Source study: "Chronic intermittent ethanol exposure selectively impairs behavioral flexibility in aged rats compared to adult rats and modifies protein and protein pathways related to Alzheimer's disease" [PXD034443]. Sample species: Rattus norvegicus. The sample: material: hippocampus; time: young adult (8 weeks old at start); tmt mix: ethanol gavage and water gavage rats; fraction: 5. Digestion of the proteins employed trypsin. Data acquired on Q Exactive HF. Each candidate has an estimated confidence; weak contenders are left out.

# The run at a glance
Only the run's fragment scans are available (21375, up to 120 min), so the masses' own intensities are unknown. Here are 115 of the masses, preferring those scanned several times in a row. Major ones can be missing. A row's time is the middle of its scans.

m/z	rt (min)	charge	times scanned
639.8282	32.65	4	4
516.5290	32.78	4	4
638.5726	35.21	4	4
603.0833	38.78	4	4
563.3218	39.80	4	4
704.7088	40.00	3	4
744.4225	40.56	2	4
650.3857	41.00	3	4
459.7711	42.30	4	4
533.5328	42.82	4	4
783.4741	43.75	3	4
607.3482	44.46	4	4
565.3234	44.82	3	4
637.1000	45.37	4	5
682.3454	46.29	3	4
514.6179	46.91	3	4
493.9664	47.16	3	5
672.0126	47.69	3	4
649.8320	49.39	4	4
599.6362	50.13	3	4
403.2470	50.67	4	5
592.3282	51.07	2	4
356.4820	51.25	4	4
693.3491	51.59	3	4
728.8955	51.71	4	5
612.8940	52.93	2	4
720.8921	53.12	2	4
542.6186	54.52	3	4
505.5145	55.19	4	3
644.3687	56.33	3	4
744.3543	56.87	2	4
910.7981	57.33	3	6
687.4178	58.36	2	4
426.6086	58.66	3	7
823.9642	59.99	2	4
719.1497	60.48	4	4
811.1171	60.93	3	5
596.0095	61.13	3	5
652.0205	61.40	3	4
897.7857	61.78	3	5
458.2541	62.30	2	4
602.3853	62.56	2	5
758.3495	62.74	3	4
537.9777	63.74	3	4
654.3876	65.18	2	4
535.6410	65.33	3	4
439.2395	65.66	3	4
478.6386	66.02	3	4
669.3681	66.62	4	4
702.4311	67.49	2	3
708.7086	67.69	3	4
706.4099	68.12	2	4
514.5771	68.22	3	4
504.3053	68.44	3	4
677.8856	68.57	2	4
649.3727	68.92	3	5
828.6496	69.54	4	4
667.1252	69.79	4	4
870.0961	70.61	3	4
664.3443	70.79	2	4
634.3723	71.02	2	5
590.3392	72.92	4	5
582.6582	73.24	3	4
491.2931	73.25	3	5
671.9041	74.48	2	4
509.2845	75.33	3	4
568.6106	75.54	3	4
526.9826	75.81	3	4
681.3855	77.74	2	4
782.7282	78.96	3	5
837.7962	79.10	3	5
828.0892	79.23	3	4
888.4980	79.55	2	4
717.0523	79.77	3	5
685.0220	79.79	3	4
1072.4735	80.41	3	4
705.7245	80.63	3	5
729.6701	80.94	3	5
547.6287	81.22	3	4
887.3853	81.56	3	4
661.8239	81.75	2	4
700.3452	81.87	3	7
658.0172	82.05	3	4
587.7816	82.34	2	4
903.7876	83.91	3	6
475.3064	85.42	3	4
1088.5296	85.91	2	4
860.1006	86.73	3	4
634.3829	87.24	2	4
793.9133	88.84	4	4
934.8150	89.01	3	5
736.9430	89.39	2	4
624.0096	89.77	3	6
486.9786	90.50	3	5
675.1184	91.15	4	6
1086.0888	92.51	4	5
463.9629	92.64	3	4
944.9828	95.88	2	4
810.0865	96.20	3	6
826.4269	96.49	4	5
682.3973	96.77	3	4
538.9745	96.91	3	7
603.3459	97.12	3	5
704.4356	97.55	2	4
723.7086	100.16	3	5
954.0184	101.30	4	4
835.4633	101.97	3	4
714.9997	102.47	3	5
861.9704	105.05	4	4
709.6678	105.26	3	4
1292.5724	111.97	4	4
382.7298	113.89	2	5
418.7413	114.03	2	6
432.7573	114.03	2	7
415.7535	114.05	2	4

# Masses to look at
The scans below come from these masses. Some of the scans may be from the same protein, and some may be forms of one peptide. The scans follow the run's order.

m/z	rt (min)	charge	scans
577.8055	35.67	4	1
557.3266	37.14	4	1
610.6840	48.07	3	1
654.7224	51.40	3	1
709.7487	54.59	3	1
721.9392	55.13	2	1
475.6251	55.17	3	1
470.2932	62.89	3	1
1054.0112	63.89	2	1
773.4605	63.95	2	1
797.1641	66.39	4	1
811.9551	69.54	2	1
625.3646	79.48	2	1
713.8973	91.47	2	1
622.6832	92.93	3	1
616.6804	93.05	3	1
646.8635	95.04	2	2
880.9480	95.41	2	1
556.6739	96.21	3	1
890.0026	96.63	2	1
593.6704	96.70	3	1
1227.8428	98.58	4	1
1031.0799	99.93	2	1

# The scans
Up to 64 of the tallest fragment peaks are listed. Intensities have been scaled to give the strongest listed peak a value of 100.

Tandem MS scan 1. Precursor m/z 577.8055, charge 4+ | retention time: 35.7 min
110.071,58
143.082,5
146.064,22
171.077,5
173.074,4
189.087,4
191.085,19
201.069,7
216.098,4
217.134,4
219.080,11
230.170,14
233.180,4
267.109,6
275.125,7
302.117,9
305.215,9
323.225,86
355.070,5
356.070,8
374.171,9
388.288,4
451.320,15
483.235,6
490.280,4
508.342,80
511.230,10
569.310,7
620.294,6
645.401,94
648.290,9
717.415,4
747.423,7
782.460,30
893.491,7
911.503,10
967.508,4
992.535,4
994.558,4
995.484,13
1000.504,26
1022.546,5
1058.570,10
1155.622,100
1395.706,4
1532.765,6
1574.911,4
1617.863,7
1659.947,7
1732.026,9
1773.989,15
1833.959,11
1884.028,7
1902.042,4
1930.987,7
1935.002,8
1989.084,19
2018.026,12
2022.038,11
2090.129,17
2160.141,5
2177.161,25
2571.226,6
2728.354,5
Matched peaks: y1 = 451.32, y2 = 508.34, y3 = 645.40, y4 = 782.46, y5 = 911.50, y6 = 1058.57, y7 = 1155.62, y5-H2O = 893.49, y7-H2O++ = 569.31, ST-H2O internal = 171.08, ST internal = 189.09, SQ internal = 216.10, EH internal = 267.11, HH internal = 275.13, PFE internal = 374.17, PFEH internal = 511.23, PFEHH internal = 648.29, imm(H) = 110.07, intact tag = 305.22
Putative IDs: {"(tmtpro)-MSTSQNSIPFEHHGK(tmtpro)": "secure"}
From: non-specific serine/threonine protein kinase (Csnk1d, A6HLL9)

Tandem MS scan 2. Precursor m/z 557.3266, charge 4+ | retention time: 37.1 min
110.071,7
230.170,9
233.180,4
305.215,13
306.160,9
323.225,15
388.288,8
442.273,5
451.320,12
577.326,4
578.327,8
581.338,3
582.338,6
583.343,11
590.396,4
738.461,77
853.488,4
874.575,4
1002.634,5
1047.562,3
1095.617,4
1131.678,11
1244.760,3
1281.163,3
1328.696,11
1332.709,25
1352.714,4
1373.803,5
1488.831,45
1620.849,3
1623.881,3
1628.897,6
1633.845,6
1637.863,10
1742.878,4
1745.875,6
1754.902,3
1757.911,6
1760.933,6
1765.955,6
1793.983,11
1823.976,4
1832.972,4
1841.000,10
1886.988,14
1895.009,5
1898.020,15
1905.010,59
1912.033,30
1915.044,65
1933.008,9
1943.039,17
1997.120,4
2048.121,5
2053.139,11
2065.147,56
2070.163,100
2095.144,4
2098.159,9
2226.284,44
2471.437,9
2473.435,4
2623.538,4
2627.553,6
Matched peaks: y1 = 451.32, y3 = 738.46, y4 = 853.49, y6 = 1095.62, y8 = 1352.71, b1 = 442.27, b2 = 874.58, b3 = 1002.63, b4 = 1131.68, b5 = 1244.76, b6 = 1373.80, b7 = 1488.83, y2-NH3 = 590.40, precursor = 2226.28, imm(H) = 110.07, intact tag = 305.22
Putative IDs: {"(tmtpro)-HK(tmtpro)QELEDMRK(tmtpro)": "secure"}
From: Coiled-coil domain-containing protein 91 (Ccdc91, Q6AY97)

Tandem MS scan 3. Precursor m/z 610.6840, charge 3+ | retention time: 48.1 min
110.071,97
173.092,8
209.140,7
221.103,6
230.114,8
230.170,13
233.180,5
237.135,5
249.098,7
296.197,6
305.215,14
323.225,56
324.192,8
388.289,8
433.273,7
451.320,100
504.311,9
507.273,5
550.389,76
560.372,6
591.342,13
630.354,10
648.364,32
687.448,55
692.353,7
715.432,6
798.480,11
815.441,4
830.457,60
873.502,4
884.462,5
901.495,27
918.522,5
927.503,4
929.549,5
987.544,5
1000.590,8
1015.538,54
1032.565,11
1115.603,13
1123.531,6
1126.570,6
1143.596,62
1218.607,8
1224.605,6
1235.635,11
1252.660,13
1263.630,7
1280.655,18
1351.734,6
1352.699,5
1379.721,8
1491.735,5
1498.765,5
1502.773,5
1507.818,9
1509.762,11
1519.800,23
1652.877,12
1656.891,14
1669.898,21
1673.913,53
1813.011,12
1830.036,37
Matched peaks: y1 = 451.32, y2 = 550.39, y3 = 687.45, y5 = 929.55, y6 = 1000.59, b4 = 715.43, b5 = 830.46, b6 = 901.50, b7 = 1015.54, b8 = 1143.60, b9 = 1280.66, b10 = 1379.72, y4-NH3 = 798.48, b8-NH3 = 1126.57, b9-NH3 = 1263.63, a6 = 873.50, a7 = 987.54, a8 = 1115.60, a9 = 1252.66, a10 = 1351.73, precursor = 1830.04, HV-CO internal = 209.14, HV internal = 237.14, imm(H) = 110.07, intact tag = 305.22
Putative IDs: {"(tmtpro)-ELVS(-h2o)DANQHVK(tmtpro)": "uncertain", "(tmtpro)-E(-h2o)LVSDANQHVK(tmtpro)": "outside chance", "(tmtpro)-ELVSD(-h2o)ANQHVK(tmtpro)": "outside chance"}
Too few site-determining ions to place the modification firmly.
From: Protein phosphatase 2 scaffold subunit A alpha (Ppp2r1a, A0ABK0M661)

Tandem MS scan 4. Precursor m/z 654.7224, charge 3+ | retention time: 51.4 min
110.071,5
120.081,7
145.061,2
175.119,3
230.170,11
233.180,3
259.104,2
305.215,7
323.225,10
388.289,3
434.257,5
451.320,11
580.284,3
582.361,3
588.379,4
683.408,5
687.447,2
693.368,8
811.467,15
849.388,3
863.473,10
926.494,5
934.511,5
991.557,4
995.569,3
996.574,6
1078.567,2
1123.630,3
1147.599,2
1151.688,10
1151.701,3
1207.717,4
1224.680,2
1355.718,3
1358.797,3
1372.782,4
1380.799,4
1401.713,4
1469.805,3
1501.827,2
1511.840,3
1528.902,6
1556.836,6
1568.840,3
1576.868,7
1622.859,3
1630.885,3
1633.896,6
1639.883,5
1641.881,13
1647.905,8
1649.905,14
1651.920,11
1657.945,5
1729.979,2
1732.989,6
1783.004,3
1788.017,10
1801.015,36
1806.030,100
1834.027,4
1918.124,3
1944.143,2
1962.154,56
Matched peaks: y1 = 451.32, y2 = 582.36, y3 = 683.41, y5 = 811.47, y6 = 926.49, y7 = 1358.80, y9 = 1528.90, b1 = 434.26, b5 = 1151.69, b8 = 1380.80, b9 = 1511.84, precursor = 1962.15, intact tag = 305.22
Putative IDs: {"(tmtpro)-EGIK(tmtpro)DGATMK(tmtpro)": "probable"}
From: RAC-alpha serine/threonine-protein kinase (Akt1, P47196)

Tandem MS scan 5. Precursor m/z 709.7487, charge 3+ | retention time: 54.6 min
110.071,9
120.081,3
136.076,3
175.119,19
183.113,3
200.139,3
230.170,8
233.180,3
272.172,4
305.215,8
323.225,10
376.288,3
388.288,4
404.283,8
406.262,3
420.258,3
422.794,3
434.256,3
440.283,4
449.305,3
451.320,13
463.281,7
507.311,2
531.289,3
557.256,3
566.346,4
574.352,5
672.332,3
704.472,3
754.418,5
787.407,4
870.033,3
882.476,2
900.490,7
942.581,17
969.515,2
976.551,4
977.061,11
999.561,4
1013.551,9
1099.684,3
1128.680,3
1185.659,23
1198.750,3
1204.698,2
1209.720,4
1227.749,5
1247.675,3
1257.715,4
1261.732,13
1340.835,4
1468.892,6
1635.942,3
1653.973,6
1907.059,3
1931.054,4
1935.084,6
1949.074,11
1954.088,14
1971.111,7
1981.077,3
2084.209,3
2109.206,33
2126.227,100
Matched peaks: y1 = 175.12, y5 = 531.29, y7 = 787.41, y8 = 900.49, y9 = 999.56, y11 = 1185.66, b5 = 942.58, b7 = 1128.68, b8 = 1227.75, b9 = 1340.84, b10 = 1468.89, b12 = 1653.97, b15++ = 977.06, y8-H2O = 882.48, b5-NH3++ = 463.28, intact tag = 305.22
Putative IDs: {"(tmtpro)-RRPLDSVVLQQGLADR": "secure"}
From: Mitochondrial chaperone BCS1 (Bcs1l, A6JVV4)

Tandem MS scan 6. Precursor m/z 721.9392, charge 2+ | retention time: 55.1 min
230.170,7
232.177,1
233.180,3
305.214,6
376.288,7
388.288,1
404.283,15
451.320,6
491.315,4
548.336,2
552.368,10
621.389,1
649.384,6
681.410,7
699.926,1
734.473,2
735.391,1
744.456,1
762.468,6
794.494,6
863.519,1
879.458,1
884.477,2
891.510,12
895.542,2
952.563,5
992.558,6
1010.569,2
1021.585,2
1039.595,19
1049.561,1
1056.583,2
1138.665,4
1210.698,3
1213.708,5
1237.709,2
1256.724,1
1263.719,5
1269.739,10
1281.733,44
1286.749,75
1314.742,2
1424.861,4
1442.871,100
Matched peaks: y1 = 451.32, y2 = 552.37, y3 = 681.41, y4 = 794.49, y5 = 895.54, y6 = 952.56, y7 = 1039.60, b1 = 404.28, b2 = 491.32, b3 = 548.34, b4 = 649.38, b5 = 762.47, b6 = 891.51, b7 = 992.56, y7-H2O = 1021.59, b5-H2O = 744.46, a1 = 376.29, a4 = 621.39, a5 = 734.47, a6 = 863.52, precursor = 1442.87, intact tag = 305.21
Putative IDs: {"(tmtpro)-VSGTLETK(tmtpro)": "secure"}
From: Non-selective voltage-gated ion channel VDAC2 (Vdac2, P81155)

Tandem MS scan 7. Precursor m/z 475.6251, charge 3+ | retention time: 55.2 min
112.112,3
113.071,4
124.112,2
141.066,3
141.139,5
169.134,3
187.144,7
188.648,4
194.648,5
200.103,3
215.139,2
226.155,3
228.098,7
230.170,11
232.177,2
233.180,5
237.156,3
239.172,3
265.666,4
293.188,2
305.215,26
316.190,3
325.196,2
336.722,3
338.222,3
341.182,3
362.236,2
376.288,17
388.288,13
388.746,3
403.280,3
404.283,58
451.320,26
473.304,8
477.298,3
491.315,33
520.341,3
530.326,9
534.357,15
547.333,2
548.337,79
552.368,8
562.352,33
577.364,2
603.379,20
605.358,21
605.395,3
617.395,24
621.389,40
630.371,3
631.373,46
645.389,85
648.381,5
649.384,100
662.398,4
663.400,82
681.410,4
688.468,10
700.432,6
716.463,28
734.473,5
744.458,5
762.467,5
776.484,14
Compared with scan 6, the neutral mass is about 18.01 Da lighter. The peaks in common include that scan's b1, b2, b3, b4, b5 and y1. Shifted by that mass: scan 6's y2 to 534.36, y3 to 663.40, y4 to 776.48.
Matched peaks: y1 = 451.32, y2 = 534.36, y3 = 663.40, y4 = 776.48, y4++ = 388.75, b1 = 404.28, b2 = 491.32, b3 = 548.34, b4 = 649.38, b5 = 762.47, y3-H2O = 645.39, b2-H2O = 473.30, b3-H2O = 530.33, b4-H2O = 631.37, b5-H2O = 744.46, a1 = 376.29, a3 = 520.34, a4 = 621.39, a5 = 734.47, TL-CO internal = 187.14, TL internal = 215.14, intact tag = 305.22
Putative IDs: {"(tmtpro)-VSGTLET(-h2o)K(tmtpro)": "uncertain", "(tmtpro)-VSGTLE(-h2o)TK(tmtpro)": "outside chance"}
Too few site-determining ions to place the modification firmly.
From: Non-selective voltage-gated ion channel VDAC2 (Vdac2, P81155)

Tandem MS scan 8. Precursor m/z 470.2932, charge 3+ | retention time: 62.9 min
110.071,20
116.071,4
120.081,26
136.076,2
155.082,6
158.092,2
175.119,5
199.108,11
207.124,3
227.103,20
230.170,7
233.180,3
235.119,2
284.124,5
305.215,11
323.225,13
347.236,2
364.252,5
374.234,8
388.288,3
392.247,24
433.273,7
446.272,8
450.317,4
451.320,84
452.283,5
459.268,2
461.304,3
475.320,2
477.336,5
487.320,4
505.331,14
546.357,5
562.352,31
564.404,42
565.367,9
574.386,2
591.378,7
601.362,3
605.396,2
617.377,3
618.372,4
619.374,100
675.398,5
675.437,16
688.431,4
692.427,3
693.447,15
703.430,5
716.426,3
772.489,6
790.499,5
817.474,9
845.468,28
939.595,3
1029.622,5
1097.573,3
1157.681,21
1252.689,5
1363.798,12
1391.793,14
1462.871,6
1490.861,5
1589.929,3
Matched peaks: y1 = 451.32, y2 = 564.40, y3 = 693.45, y4 = 790.50, b1 = 392.25, b2 = 505.33, b3 = 562.35, b4 = 619.37, b5 = 716.43, b6 = 845.47, y3-H2O = 675.44, y4-H2O = 772.49, b2-H2O = 487.32, b4-H2O = 601.36, a1 = 364.25, a2 = 477.34, a4 = 591.38, a5 = 688.43, a6 = 817.47, GP internal = 155.08, PE-CO internal = 199.11, PE internal = 227.10, GPE internal = 284.12, intact tag = 305.22
Putative IDs: {"(tmtpro)-SIGGPELK(tmtpro)": "secure"}
From: Pirin (Pir, Q5M827)

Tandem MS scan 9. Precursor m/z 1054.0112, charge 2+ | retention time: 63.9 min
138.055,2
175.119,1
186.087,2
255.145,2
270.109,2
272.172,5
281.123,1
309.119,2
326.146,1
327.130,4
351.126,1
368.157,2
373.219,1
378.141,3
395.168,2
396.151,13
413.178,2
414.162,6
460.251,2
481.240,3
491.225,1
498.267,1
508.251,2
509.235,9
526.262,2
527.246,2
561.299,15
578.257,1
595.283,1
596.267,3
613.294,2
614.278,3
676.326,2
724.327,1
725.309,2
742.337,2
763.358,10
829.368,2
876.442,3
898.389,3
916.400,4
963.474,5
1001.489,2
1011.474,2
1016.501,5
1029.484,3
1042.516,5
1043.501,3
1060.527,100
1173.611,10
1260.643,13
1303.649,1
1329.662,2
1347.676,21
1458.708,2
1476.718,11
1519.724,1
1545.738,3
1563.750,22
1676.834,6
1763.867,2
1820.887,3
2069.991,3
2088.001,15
Matched peaks: y1 = 175.12, y2 = 272.17, y3 = 373.22, y4 = 460.25, y5 = 561.30, y6 = 676.33, y7 = 763.36, y8 = 876.44, y9 = 963.47, y10 = 1060.53, y11 = 1173.61, y12 = 1260.64, y13 = 1347.68, y14 = 1476.72, y15 = 1563.75, y16 = 1676.83, y17 = 1763.87, y18 = 1820.89, b2 = 186.09, y2-NH3 = 255.15, y10-H2O = 1042.52, y10-NH3 = 1043.50, y13-H2O = 1329.66, y14-H2O = 1458.71, y15-H2O = 1545.74, b3-NH3 = 270.11, b4-H2O = 326.15, b4-NH3 = 327.13, b5-H2O = 413.18, b5-NH3 = 414.16, b6-H2O = 526.26, b6-NH3 = 527.25, b7-H2O = 613.29, b7-NH3 = 614.28, b8-H2O = 742.34, b9-H2O = 829.37, b10-H2O = 916.40, b11-H2O = 1029.48
Putative IDs: {"QGTGSLSESSIPSISDTSTPR": "secure"}
From: Voltage-dependent R-type calcium channel subunit alpha-1E (Cacna1e, Q07652)

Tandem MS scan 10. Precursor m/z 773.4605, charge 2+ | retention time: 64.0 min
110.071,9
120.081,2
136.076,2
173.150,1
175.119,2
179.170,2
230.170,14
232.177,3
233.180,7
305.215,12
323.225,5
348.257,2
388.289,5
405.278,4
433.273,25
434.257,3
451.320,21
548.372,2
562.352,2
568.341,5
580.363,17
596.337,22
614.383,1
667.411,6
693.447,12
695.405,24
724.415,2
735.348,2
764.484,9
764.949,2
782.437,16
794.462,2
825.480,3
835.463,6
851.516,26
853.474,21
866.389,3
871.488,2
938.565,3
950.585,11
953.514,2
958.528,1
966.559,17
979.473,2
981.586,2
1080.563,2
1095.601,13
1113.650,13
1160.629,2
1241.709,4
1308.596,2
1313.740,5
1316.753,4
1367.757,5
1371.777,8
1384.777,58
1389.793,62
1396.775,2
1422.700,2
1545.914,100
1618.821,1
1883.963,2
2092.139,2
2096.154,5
Matched peaks: y1 = 451.32, y2 = 580.36, y3 = 693.45, y4 = 764.48, y5 = 851.52, y6 = 950.59, y7 = 1113.65, b1 = 433.27, b2 = 596.34, b3 = 695.41, b4 = 782.44, b5 = 853.47, b6 = 966.56, b7 = 1095.60, y2-H2O = 562.35, b5-H2O = 835.46, a1 = 405.28, a2 = 568.34, a3 = 667.41, a5 = 825.48, a6 = 938.57, precursor-NH3++ = 764.95, precursor = 1545.91, imm(Y) = 136.08, intact tag = 305.22
Putative IDs: {"(tmtpro)-QYVSAIEK(tmtpro)": "secure"}
From: Coiled-coil domain-containing protein 91 (Ccdc91, Q6AY97)

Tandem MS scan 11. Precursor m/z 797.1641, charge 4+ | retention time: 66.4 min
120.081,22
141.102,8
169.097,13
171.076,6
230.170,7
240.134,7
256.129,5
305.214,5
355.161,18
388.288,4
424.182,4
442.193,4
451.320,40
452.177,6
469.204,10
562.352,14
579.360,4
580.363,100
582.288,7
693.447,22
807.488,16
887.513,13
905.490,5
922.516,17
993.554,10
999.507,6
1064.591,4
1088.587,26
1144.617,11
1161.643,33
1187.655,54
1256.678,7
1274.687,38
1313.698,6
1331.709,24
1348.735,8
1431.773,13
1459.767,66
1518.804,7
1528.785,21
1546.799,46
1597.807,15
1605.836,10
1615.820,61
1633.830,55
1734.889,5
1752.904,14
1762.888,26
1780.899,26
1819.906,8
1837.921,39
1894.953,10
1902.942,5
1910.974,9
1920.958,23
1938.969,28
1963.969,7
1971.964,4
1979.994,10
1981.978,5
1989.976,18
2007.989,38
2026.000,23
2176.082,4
Matched peaks: no ion series assigned
Putative IDs: not identified

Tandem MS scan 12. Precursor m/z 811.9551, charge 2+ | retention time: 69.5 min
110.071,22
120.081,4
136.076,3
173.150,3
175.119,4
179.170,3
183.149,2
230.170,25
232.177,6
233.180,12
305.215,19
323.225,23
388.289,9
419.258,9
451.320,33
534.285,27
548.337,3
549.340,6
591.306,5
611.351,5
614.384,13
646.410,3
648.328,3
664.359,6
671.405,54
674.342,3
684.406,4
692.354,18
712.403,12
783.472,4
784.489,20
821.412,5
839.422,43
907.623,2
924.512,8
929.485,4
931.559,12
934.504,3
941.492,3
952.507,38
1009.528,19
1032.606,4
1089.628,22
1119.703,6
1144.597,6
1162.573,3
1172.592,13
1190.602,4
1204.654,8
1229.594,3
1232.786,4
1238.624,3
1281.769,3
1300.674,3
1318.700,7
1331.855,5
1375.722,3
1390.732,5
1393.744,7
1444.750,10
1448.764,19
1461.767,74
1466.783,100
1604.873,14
Matched peaks: y1 = 451.32, y2 = 614.38, y3 = 671.41, y4 = 784.49, y5 = 931.56, y6 = 1032.61, y7 = 1089.63, y8 = 1204.65, b1 = 419.26, b2 = 534.29, b3 = 591.31, b4 = 692.35, b5 = 839.42, b6 = 952.51, b7 = 1009.53, b8 = 1172.59, b4-H2O = 674.34, b5-H2O = 821.41, b6-H2O = 934.50, a4 = 664.36, a6 = 924.51, a8 = 1144.60, imm(F) = 120.08, imm(Y) = 136.08, intact tag = 305.22
Putative IDs: {"(tmtpro)-NDGTFIGYK(tmtpro)": "secure"}
From: RAC-alpha serine/threonine-protein kinase (Akt1, P47196)

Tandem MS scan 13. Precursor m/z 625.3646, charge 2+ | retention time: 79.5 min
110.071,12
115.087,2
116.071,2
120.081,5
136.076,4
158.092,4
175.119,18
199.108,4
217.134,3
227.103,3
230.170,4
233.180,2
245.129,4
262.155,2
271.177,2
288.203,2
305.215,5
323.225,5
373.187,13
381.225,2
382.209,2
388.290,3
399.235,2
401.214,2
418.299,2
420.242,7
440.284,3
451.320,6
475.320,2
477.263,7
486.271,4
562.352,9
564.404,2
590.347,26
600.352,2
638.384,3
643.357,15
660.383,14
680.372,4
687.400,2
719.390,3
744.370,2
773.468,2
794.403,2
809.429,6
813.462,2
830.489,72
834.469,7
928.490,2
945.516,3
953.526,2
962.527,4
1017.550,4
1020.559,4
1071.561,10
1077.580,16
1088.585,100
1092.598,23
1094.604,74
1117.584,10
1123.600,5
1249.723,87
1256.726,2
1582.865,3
Matched peaks: y1 = 175.12, y2 = 288.20, y5 = 660.38, y6 = 773.47, y7 = 830.49, b1 = 420.24, b2 = 477.26, b3 = 590.35, b4 = 687.40, b5 = 834.47, b6 = 962.53, y1-NH3 = 158.09, y2-NH3 = 271.18, y3-NH3 = 399.24, y5-NH3 = 643.36, y7-NH3 = 813.46, a3 = 562.35, precursor = 1249.72, PFQ internal = 373.19, IPFQ internal = 486.27, imm(F) = 120.08, intact tag = 305.22
Putative IDs: {"(tmtpro)-N(deam)GIPFQLR": "secure"}
From: glutathione transferase (Gstt3, A0A8I6GKZ0)

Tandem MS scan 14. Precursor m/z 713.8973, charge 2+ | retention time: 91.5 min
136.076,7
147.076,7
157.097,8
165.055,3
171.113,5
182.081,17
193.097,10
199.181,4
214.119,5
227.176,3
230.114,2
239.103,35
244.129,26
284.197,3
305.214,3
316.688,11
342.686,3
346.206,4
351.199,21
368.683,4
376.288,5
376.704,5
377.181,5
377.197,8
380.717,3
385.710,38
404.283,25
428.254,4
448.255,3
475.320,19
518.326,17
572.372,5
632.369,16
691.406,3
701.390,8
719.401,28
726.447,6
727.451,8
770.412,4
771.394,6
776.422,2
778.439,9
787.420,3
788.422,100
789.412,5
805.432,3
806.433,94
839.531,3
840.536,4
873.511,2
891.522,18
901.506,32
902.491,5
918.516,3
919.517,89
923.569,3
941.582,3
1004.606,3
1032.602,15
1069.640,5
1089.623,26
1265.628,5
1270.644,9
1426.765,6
Matched peaks: y1 = 182.08, y2 = 239.10, b1 = 404.28, b2 = 518.33, b3 = 632.37, b4 = 719.40, b5 = 806.43, b6 = 919.52, b7 = 1032.60, b8 = 1089.62, y4-H2O = 377.18, b4-H2O = 701.39, b5-H2O = 788.42, b5-NH3 = 789.41, b6-H2O = 901.51, b6-NH3 = 902.49, a1 = 376.29, a4 = 691.41, a5 = 778.44, a6 = 891.52, a7 = 1004.61, GV internal = 157.10, IG internal = 171.11, LI-CO internal = 199.18, GVG internal = 214.12, LI internal = 227.18, LIG internal = 284.20, imm(Y) = 136.08, intact tag = 305.21
Putative IDs: {"(tmtpro)-VNNSSLIGVGY": "secure"}
From: Non-selective voltage-gated ion channel VDAC2 (Vdac2, P81155)

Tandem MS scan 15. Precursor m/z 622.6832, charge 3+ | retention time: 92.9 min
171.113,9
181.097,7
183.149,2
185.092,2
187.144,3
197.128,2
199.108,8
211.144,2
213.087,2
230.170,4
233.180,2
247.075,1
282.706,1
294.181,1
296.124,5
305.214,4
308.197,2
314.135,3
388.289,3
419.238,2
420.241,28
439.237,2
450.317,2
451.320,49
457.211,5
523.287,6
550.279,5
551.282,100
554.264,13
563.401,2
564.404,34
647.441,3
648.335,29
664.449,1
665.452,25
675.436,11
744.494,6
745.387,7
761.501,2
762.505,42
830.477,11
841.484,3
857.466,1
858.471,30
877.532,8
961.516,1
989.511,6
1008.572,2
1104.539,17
Matched peaks: y1 = 451.32, y2 = 564.40, y2++ = 282.71, y3 = 665.45, y4 = 762.51, y5 = 877.53, y6 = 1008.57, b1 = 420.24, b2 = 551.28, b3 = 648.34, b4 = 745.39, b5 = 858.47, b6 = 989.51, b7 = 1104.54, y3-H2O = 647.44, y4-H2O = 744.49, a2 = 523.29, a5 = 830.48, a6 = 961.52, PT-CO internal = 171.11, PT-H2O internal = 181.10, PL-CO internal = 183.15, DP-CO internal = 185.09, PT internal = 199.11, PL internal = 211.14, DP internal = 213.09, MD internal = 247.08, DPT-H2O internal = 296.12, PPL internal = 308.20, DPT internal = 314.14, MPPL internal = 439.24, PLMD internal = 457.21, PPLMD internal = 554.26, intact tag = 305.21
Putative IDs: {"(tmtpro)-DMPPLMDPTLK(tmtpro)": "secure"}
From: glutathione transferase (Gstt3, A0A8I6GKZ0)

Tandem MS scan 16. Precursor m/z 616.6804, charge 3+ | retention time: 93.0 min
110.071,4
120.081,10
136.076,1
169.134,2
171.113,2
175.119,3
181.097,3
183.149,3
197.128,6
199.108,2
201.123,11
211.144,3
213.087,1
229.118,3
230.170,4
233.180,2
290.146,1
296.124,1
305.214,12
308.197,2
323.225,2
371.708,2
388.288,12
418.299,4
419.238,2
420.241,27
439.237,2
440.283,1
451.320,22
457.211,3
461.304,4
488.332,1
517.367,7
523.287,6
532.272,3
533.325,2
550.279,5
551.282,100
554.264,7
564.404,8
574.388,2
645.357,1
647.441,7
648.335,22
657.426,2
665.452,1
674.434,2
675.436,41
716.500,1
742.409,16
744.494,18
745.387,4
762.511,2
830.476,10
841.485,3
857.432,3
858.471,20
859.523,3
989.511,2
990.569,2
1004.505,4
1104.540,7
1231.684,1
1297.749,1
Compared with scan 15, this peptide measures about 18.01 Da lighter. Recurring here: scan 15's b2, b3, b4, b5, b6, b7, y1 and y2. Shifted by that mass: that scan's y3 to 647.44, y4 to 744.49, y5 to 859.52, y6 to 990.57.
Matched peaks: y1 = 451.32, y2 = 564.40, y3 = 647.44, y4 = 744.49, y5 = 859.52, y6 = 990.57, y9 = 1297.75, b1 = 420.24, b2 = 551.28, b3 = 648.34, b4 = 745.39, b5 = 858.47, b6 = 989.51, b7 = 1104.54, a2 = 523.29, a5 = 830.48, T(-h2o)L-CO internal = 169.13, PT(-h2o) internal = 181.10, PL-CO internal = 183.15, T(-h2o)L internal = 197.13, PL internal = 211.14, DP internal = 213.09, DPT(-h2o) internal = 296.12, PPL internal = 308.20, MPPL internal = 439.24, PLMD internal = 457.21, PPLMD internal = 554.26, intact tag = 305.21
Putative IDs: {"(tmtpro)-DMPPLMDPT(-h2o)LK(tmtpro)": "probable"}
From: glutathione transferase (Gstt3, A0A8I6GKZ0)

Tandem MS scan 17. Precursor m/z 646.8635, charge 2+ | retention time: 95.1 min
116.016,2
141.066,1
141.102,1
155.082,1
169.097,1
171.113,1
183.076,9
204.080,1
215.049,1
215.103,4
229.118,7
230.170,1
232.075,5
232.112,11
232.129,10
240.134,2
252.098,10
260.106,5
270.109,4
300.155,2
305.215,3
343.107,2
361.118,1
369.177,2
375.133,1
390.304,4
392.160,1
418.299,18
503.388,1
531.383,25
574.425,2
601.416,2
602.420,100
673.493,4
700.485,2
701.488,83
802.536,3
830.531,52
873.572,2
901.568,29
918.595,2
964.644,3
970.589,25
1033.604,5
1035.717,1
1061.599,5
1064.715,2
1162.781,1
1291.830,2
Matched peaks: y2 = 232.13, y3 = 392.16, b1 = 418.30, b2 = 531.38, b3 = 602.42, b4 = 701.49, b5 = 830.53, b6 = 901.57, b7 = 1061.60, y2-NH3 = 215.10, y3-NH3 = 375.13, a1 = 390.30, a2 = 503.39, a3 = 574.43, a4 = 673.49, a5 = 802.54, a6 = 873.57, a7 = 1033.60, AV internal = 171.11, AC(cam)-CO internal = 204.08, VE internal = 229.12, AC(cam) internal = 232.08, C(cam)V-CO internal = 232.11, C(cam)V internal = 260.11, AVE internal = 300.16, EAC(cam)-H2O internal = 343.11, EAC(cam) internal = 361.12, intact tag = 305.22
Putative IDs: {"(tmtpro)-LLAVEAC(cam)VN": "secure"}
From: Protein phosphatase 2 scaffold subunit A alpha (Ppp2r1a, A0ABK0M661)

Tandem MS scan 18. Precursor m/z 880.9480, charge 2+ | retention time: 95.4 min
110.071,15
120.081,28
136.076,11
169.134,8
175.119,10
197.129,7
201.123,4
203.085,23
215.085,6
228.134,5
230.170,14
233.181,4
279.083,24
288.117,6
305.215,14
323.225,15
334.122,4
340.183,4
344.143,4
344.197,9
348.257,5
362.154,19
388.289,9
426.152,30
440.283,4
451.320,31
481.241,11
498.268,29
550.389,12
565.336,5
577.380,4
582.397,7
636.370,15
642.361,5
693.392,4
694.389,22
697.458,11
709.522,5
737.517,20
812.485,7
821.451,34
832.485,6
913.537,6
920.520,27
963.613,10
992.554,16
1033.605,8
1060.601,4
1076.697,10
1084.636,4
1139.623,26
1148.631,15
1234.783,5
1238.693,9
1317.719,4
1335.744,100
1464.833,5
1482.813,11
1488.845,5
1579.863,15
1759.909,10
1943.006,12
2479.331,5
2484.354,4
Matched peaks: y1 = 175.12, y4 = 498.27, y6 = 694.39, y9 = 992.55, y10 = 1139.62, y11 = 1238.69, y12 = 1335.74, y13 = 1482.81, b2 = 279.08, b3 = 426.15, y4-NH3 = 481.24, b2-CH4SO = 215.09, b3-CH4SO = 362.15, FPV internal = 344.20, PVFLGQ internal = 642.36, imm(F) = 120.08
Putative IDs: {"M(ox)MFPVFLGQPVPPER": "uncertain", "MM(ox)FPVFLGQPVPPER": "uncertain"}
Too few site-determining ions to place the modification firmly.
From: glutathione transferase (Gstt3, A0A8I6GKZ0)

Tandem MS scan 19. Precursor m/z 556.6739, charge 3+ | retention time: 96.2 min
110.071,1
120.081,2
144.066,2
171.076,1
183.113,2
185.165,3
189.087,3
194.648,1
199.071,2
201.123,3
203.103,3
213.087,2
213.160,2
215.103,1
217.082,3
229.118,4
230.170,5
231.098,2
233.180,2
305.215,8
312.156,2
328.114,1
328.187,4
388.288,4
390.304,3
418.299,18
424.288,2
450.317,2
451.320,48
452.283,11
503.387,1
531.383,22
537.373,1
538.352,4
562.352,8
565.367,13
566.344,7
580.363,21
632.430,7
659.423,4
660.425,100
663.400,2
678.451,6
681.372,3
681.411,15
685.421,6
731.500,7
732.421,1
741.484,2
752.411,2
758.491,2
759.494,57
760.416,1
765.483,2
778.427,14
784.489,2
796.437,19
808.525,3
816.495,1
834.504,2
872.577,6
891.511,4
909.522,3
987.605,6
Matched peaks: y1 = 451.32, y2 = 580.36, y3 = 681.41, y4 = 796.44, y5 = 909.52, b1 = 418.30, b2 = 531.38, b3 = 660.43, b4 = 759.49, b5 = 872.58, b6 = 987.61, y2-H2O = 562.35, y3-H2O = 663.40, y4-H2O = 778.43, y5-H2O = 891.51, b4-H2O = 741.48, a1 = 390.30, a2 = 503.39, a3 = 632.43, a4 = 731.50, precursor++ = 834.50, VL-CO internal = 185.17, DT-CO internal = 189.09, DT-H2O internal = 199.07, EV-CO internal = 201.12, TE-CO internal = 203.10, TE-H2O internal = 213.09, VL internal = 213.16, DT internal = 217.08, EV internal = 229.12, TE internal = 231.10, VLD internal = 328.19, intact tag = 305.22
Putative IDs: {"(tmtpro)-LLEVLDTEK(tmtpro)": "secure"}
From: Coiled-coil domain-containing protein 91 (Ccdc91, Q6AY97)

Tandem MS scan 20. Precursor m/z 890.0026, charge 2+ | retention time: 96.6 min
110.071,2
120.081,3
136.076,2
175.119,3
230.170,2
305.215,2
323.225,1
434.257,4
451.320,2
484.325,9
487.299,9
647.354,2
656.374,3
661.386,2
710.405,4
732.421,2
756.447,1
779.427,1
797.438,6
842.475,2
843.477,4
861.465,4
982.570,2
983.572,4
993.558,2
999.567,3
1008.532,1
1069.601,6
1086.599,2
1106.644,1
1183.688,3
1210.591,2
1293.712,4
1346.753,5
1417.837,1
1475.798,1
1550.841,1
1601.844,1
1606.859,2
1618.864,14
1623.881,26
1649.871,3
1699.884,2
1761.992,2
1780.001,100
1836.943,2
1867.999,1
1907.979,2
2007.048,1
Matched peaks: y1 = 175.12, y4 = 487.30, y9 = 982.57, y10 = 1069.60, b1 = 434.26, b3 = 710.41, b4 = 797.44, b6 = 993.56, b7 = 1106.64, b4-H2O = 779.43, imm(Y) = 136.08, intact tag = 305.22
Putative IDs: {"(tmtpro)-EYLSPVLADLAQR": "secure"}
From: Ribosome-releasing factor 2, mitochondrial (Gfm2, Q5BJP6)

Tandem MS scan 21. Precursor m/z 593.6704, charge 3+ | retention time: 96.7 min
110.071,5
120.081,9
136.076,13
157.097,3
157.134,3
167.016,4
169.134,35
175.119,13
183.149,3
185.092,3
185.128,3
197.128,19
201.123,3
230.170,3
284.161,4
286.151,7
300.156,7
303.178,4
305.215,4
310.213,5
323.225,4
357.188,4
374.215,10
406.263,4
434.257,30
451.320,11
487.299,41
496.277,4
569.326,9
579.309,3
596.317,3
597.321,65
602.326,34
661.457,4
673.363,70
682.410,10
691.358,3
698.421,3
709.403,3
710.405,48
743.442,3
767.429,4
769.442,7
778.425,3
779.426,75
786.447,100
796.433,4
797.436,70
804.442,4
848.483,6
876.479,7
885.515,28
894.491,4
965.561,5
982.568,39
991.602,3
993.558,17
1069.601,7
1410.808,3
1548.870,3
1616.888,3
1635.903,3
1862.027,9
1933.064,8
Same neutral mass as scan 20, in a different charge state and at about the same time. The peaks in common include that scan's b1, b3, b4, b6, y1, y4, y9 and y10.
Matched peaks: y1 = 175.12, y2 = 303.18, y3 = 374.22, y4 = 487.30, y5 = 602.33, y6 = 673.36, y7 = 786.45, y8 = 885.52, y9 = 982.57, y10 = 1069.60, b1 = 434.26, b2 = 597.32, b3 = 710.41, b4 = 797.44, b5 = 894.49, b6 = 993.56, y2-NH3 = 286.15, y3-NH3 = 357.19, b2-H2O = 579.31, b4-H2O = 779.43, b5-H2O = 876.48, a1 = 406.26, a2 = 569.33, a3 = 682.41, a4 = 769.44, a6 = 965.56, SP-CO internal = 157.10, LA-CO internal = 157.13, PV-CO internal = 169.13, SP internal = 185.09, LA internal = 185.13, PV internal = 197.13, LS internal = 201.12, SPV internal = 284.16, LAD internal = 300.16, PVL internal = 310.21, PVLAD internal = 496.28, imm(Y) = 136.08, intact tag = 305.22
Putative IDs: {"(tmtpro)-EYLSPVLADLAQR": "secure"}
From: Ribosome-releasing factor 2, mitochondrial (Gfm2, Q5BJP6)

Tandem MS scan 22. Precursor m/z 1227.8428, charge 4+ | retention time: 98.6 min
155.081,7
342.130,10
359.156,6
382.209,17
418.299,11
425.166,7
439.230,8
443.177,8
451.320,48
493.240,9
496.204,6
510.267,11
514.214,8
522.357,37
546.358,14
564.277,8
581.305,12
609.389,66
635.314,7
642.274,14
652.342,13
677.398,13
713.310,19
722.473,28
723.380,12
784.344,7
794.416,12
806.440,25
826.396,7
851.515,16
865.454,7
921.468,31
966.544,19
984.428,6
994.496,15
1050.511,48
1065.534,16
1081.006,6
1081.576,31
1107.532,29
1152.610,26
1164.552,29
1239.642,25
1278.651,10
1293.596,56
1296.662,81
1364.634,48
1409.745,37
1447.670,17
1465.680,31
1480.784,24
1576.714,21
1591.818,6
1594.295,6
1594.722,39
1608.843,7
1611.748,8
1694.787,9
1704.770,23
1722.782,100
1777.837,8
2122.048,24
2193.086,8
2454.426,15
Matched peaks: no ion series assigned
Putative IDs: unidentified

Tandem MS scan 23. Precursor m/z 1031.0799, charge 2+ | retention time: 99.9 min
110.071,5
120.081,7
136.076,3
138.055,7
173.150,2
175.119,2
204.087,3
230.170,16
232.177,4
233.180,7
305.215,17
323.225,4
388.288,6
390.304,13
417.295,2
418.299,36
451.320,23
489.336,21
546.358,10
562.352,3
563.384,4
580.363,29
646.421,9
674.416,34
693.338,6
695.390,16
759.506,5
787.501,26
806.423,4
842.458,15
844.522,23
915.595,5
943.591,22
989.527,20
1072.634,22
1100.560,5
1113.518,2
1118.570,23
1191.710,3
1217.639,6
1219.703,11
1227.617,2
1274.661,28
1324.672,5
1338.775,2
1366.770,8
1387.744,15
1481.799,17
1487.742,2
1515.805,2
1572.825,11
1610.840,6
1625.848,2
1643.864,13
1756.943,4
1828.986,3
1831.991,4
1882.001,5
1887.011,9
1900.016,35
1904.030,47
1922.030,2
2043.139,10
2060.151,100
Matched peaks: y1 = 451.32, y2 = 580.36, y3 = 695.39, y4 = 842.46, y5 = 989.53, y6 = 1118.57, y7 = 1217.64, y8 = 1274.66, y9 = 1387.74, y10 = 1515.81, y11 = 1572.83, y12 = 1643.86, b1 = 418.30, b2 = 489.34, b3 = 546.36, b4 = 674.42, b5 = 787.50, b6 = 844.52, b7 = 943.59, b8 = 1072.63, b9 = 1219.70, b10 = 1366.77, b11 = 1481.80, b12 = 1610.84, y2-H2O = 562.35, y6-H2O = 1100.56, y12-H2O = 1625.85, a1 = 390.30, a4 = 646.42, a5 = 759.51, a7 = 915.60, a9 = 1191.71, a10 = 1338.78, imm(F) = 120.08, intact tag = 305.22
Putative IDs: {"(tmtpro)-LAGQLGVEFFDEK(tmtpro)": "secure"}
From: Protein phosphatase 2 scaffold subunit A alpha (Ppp2r1a, A0ABK0M661)

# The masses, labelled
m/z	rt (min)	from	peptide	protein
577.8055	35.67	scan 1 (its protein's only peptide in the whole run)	(tmtpro)-MSTSQNSIPFEHHGK(tmtpro)	Csnk1d (rests on one peptide)
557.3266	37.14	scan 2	(tmtpro)-HK(tmtpro)QELEDMRK(tmtpro)	Ccdc91
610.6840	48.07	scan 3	(tmtpro)-ELVS(-h2o)DANQHVK(tmtpro) (site uncertain)	Ppp2r1a
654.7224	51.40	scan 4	(tmtpro)-EGIK(tmtpro)DGATMK(tmtpro)	Akt1
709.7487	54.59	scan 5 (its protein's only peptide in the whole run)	(tmtpro)-RRPLDSVVLQQGLADR	Bcs1l (rests on one peptide)
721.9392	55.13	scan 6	(tmtpro)-VSGTLETK(tmtpro)	Vdac2
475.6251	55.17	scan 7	(tmtpro)-VSGTLET(-h2o)K(tmtpro) (site uncertain)	Vdac2
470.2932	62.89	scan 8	(tmtpro)-SIGGPELK(tmtpro)	Pir
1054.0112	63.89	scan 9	QGTGSLSESSIPSISDTSTPR	Cacna1e
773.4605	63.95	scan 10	(tmtpro)-QYVSAIEK(tmtpro)	Ccdc91
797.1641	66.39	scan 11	unknown	-
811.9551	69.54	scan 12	(tmtpro)-NDGTFIGYK(tmtpro)	Akt1
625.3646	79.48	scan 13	(tmtpro)-N(deam)GIPFQLR	Gstt3
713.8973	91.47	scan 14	(tmtpro)-VNNSSLIGVGY	Vdac2
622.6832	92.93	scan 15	(tmtpro)-DMPPLMDPTLK(tmtpro)	Gstt3
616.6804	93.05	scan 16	(tmtpro)-DMPPLMDPT(-h2o)LK(tmtpro)	Gstt3
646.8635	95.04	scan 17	(tmtpro)-LLAVEAC(cam)VN	Ppp2r1a
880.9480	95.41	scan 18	M(ox)MFPVFLGQPVPPER (site uncertain)	Gstt3
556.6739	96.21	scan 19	(tmtpro)-LLEVLDTEK(tmtpro)	Ccdc91
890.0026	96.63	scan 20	(tmtpro)-EYLSPVLADLAQR	Gfm2
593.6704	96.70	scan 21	(tmtpro)-EYLSPVLADLAQR	Gfm2
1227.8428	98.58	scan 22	unknown	-
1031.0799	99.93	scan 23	(tmtpro)-LAGQLGVEFFDEK(tmtpro)	Ppp2r1a

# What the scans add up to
- Scans 2, 10 and 19: 3 peptides of Coiled-coil domain-containing protein 91 (Ccdc91, Q6AY97). These scans cover residues 196-205, 236-243 and 259-267 of its 442 residues.
- Scans 3, 17 and 23: 3 peptides of Protein phosphatase 2 scaffold subunit A alpha (Ppp2r1a, A0ABK0M661). These scans cover residues 222-230, 332-342 and 430-442 of its 593 residues.
- Scans 4 and 12: 2 peptides of RAC-alpha serine/threonine-protein kinase (Akt1, P47196). These scans cover residues 31-39 and 298-307 of its 480 residues.
- Scans 6, 7 and 14: 2 peptides of Non-selective voltage-gated ion channel VDAC2 (Vdac2, P81155). These scans cover residues 66-73 and 249-259 of its 295 residues.
- Scans 13, 15, 16 and 18: 3 peptides of glutathione transferase (Gstt3, A0A8I6GKZ0). These scans cover residues 81-88, 175-189 and 276-286 of its 298 residues.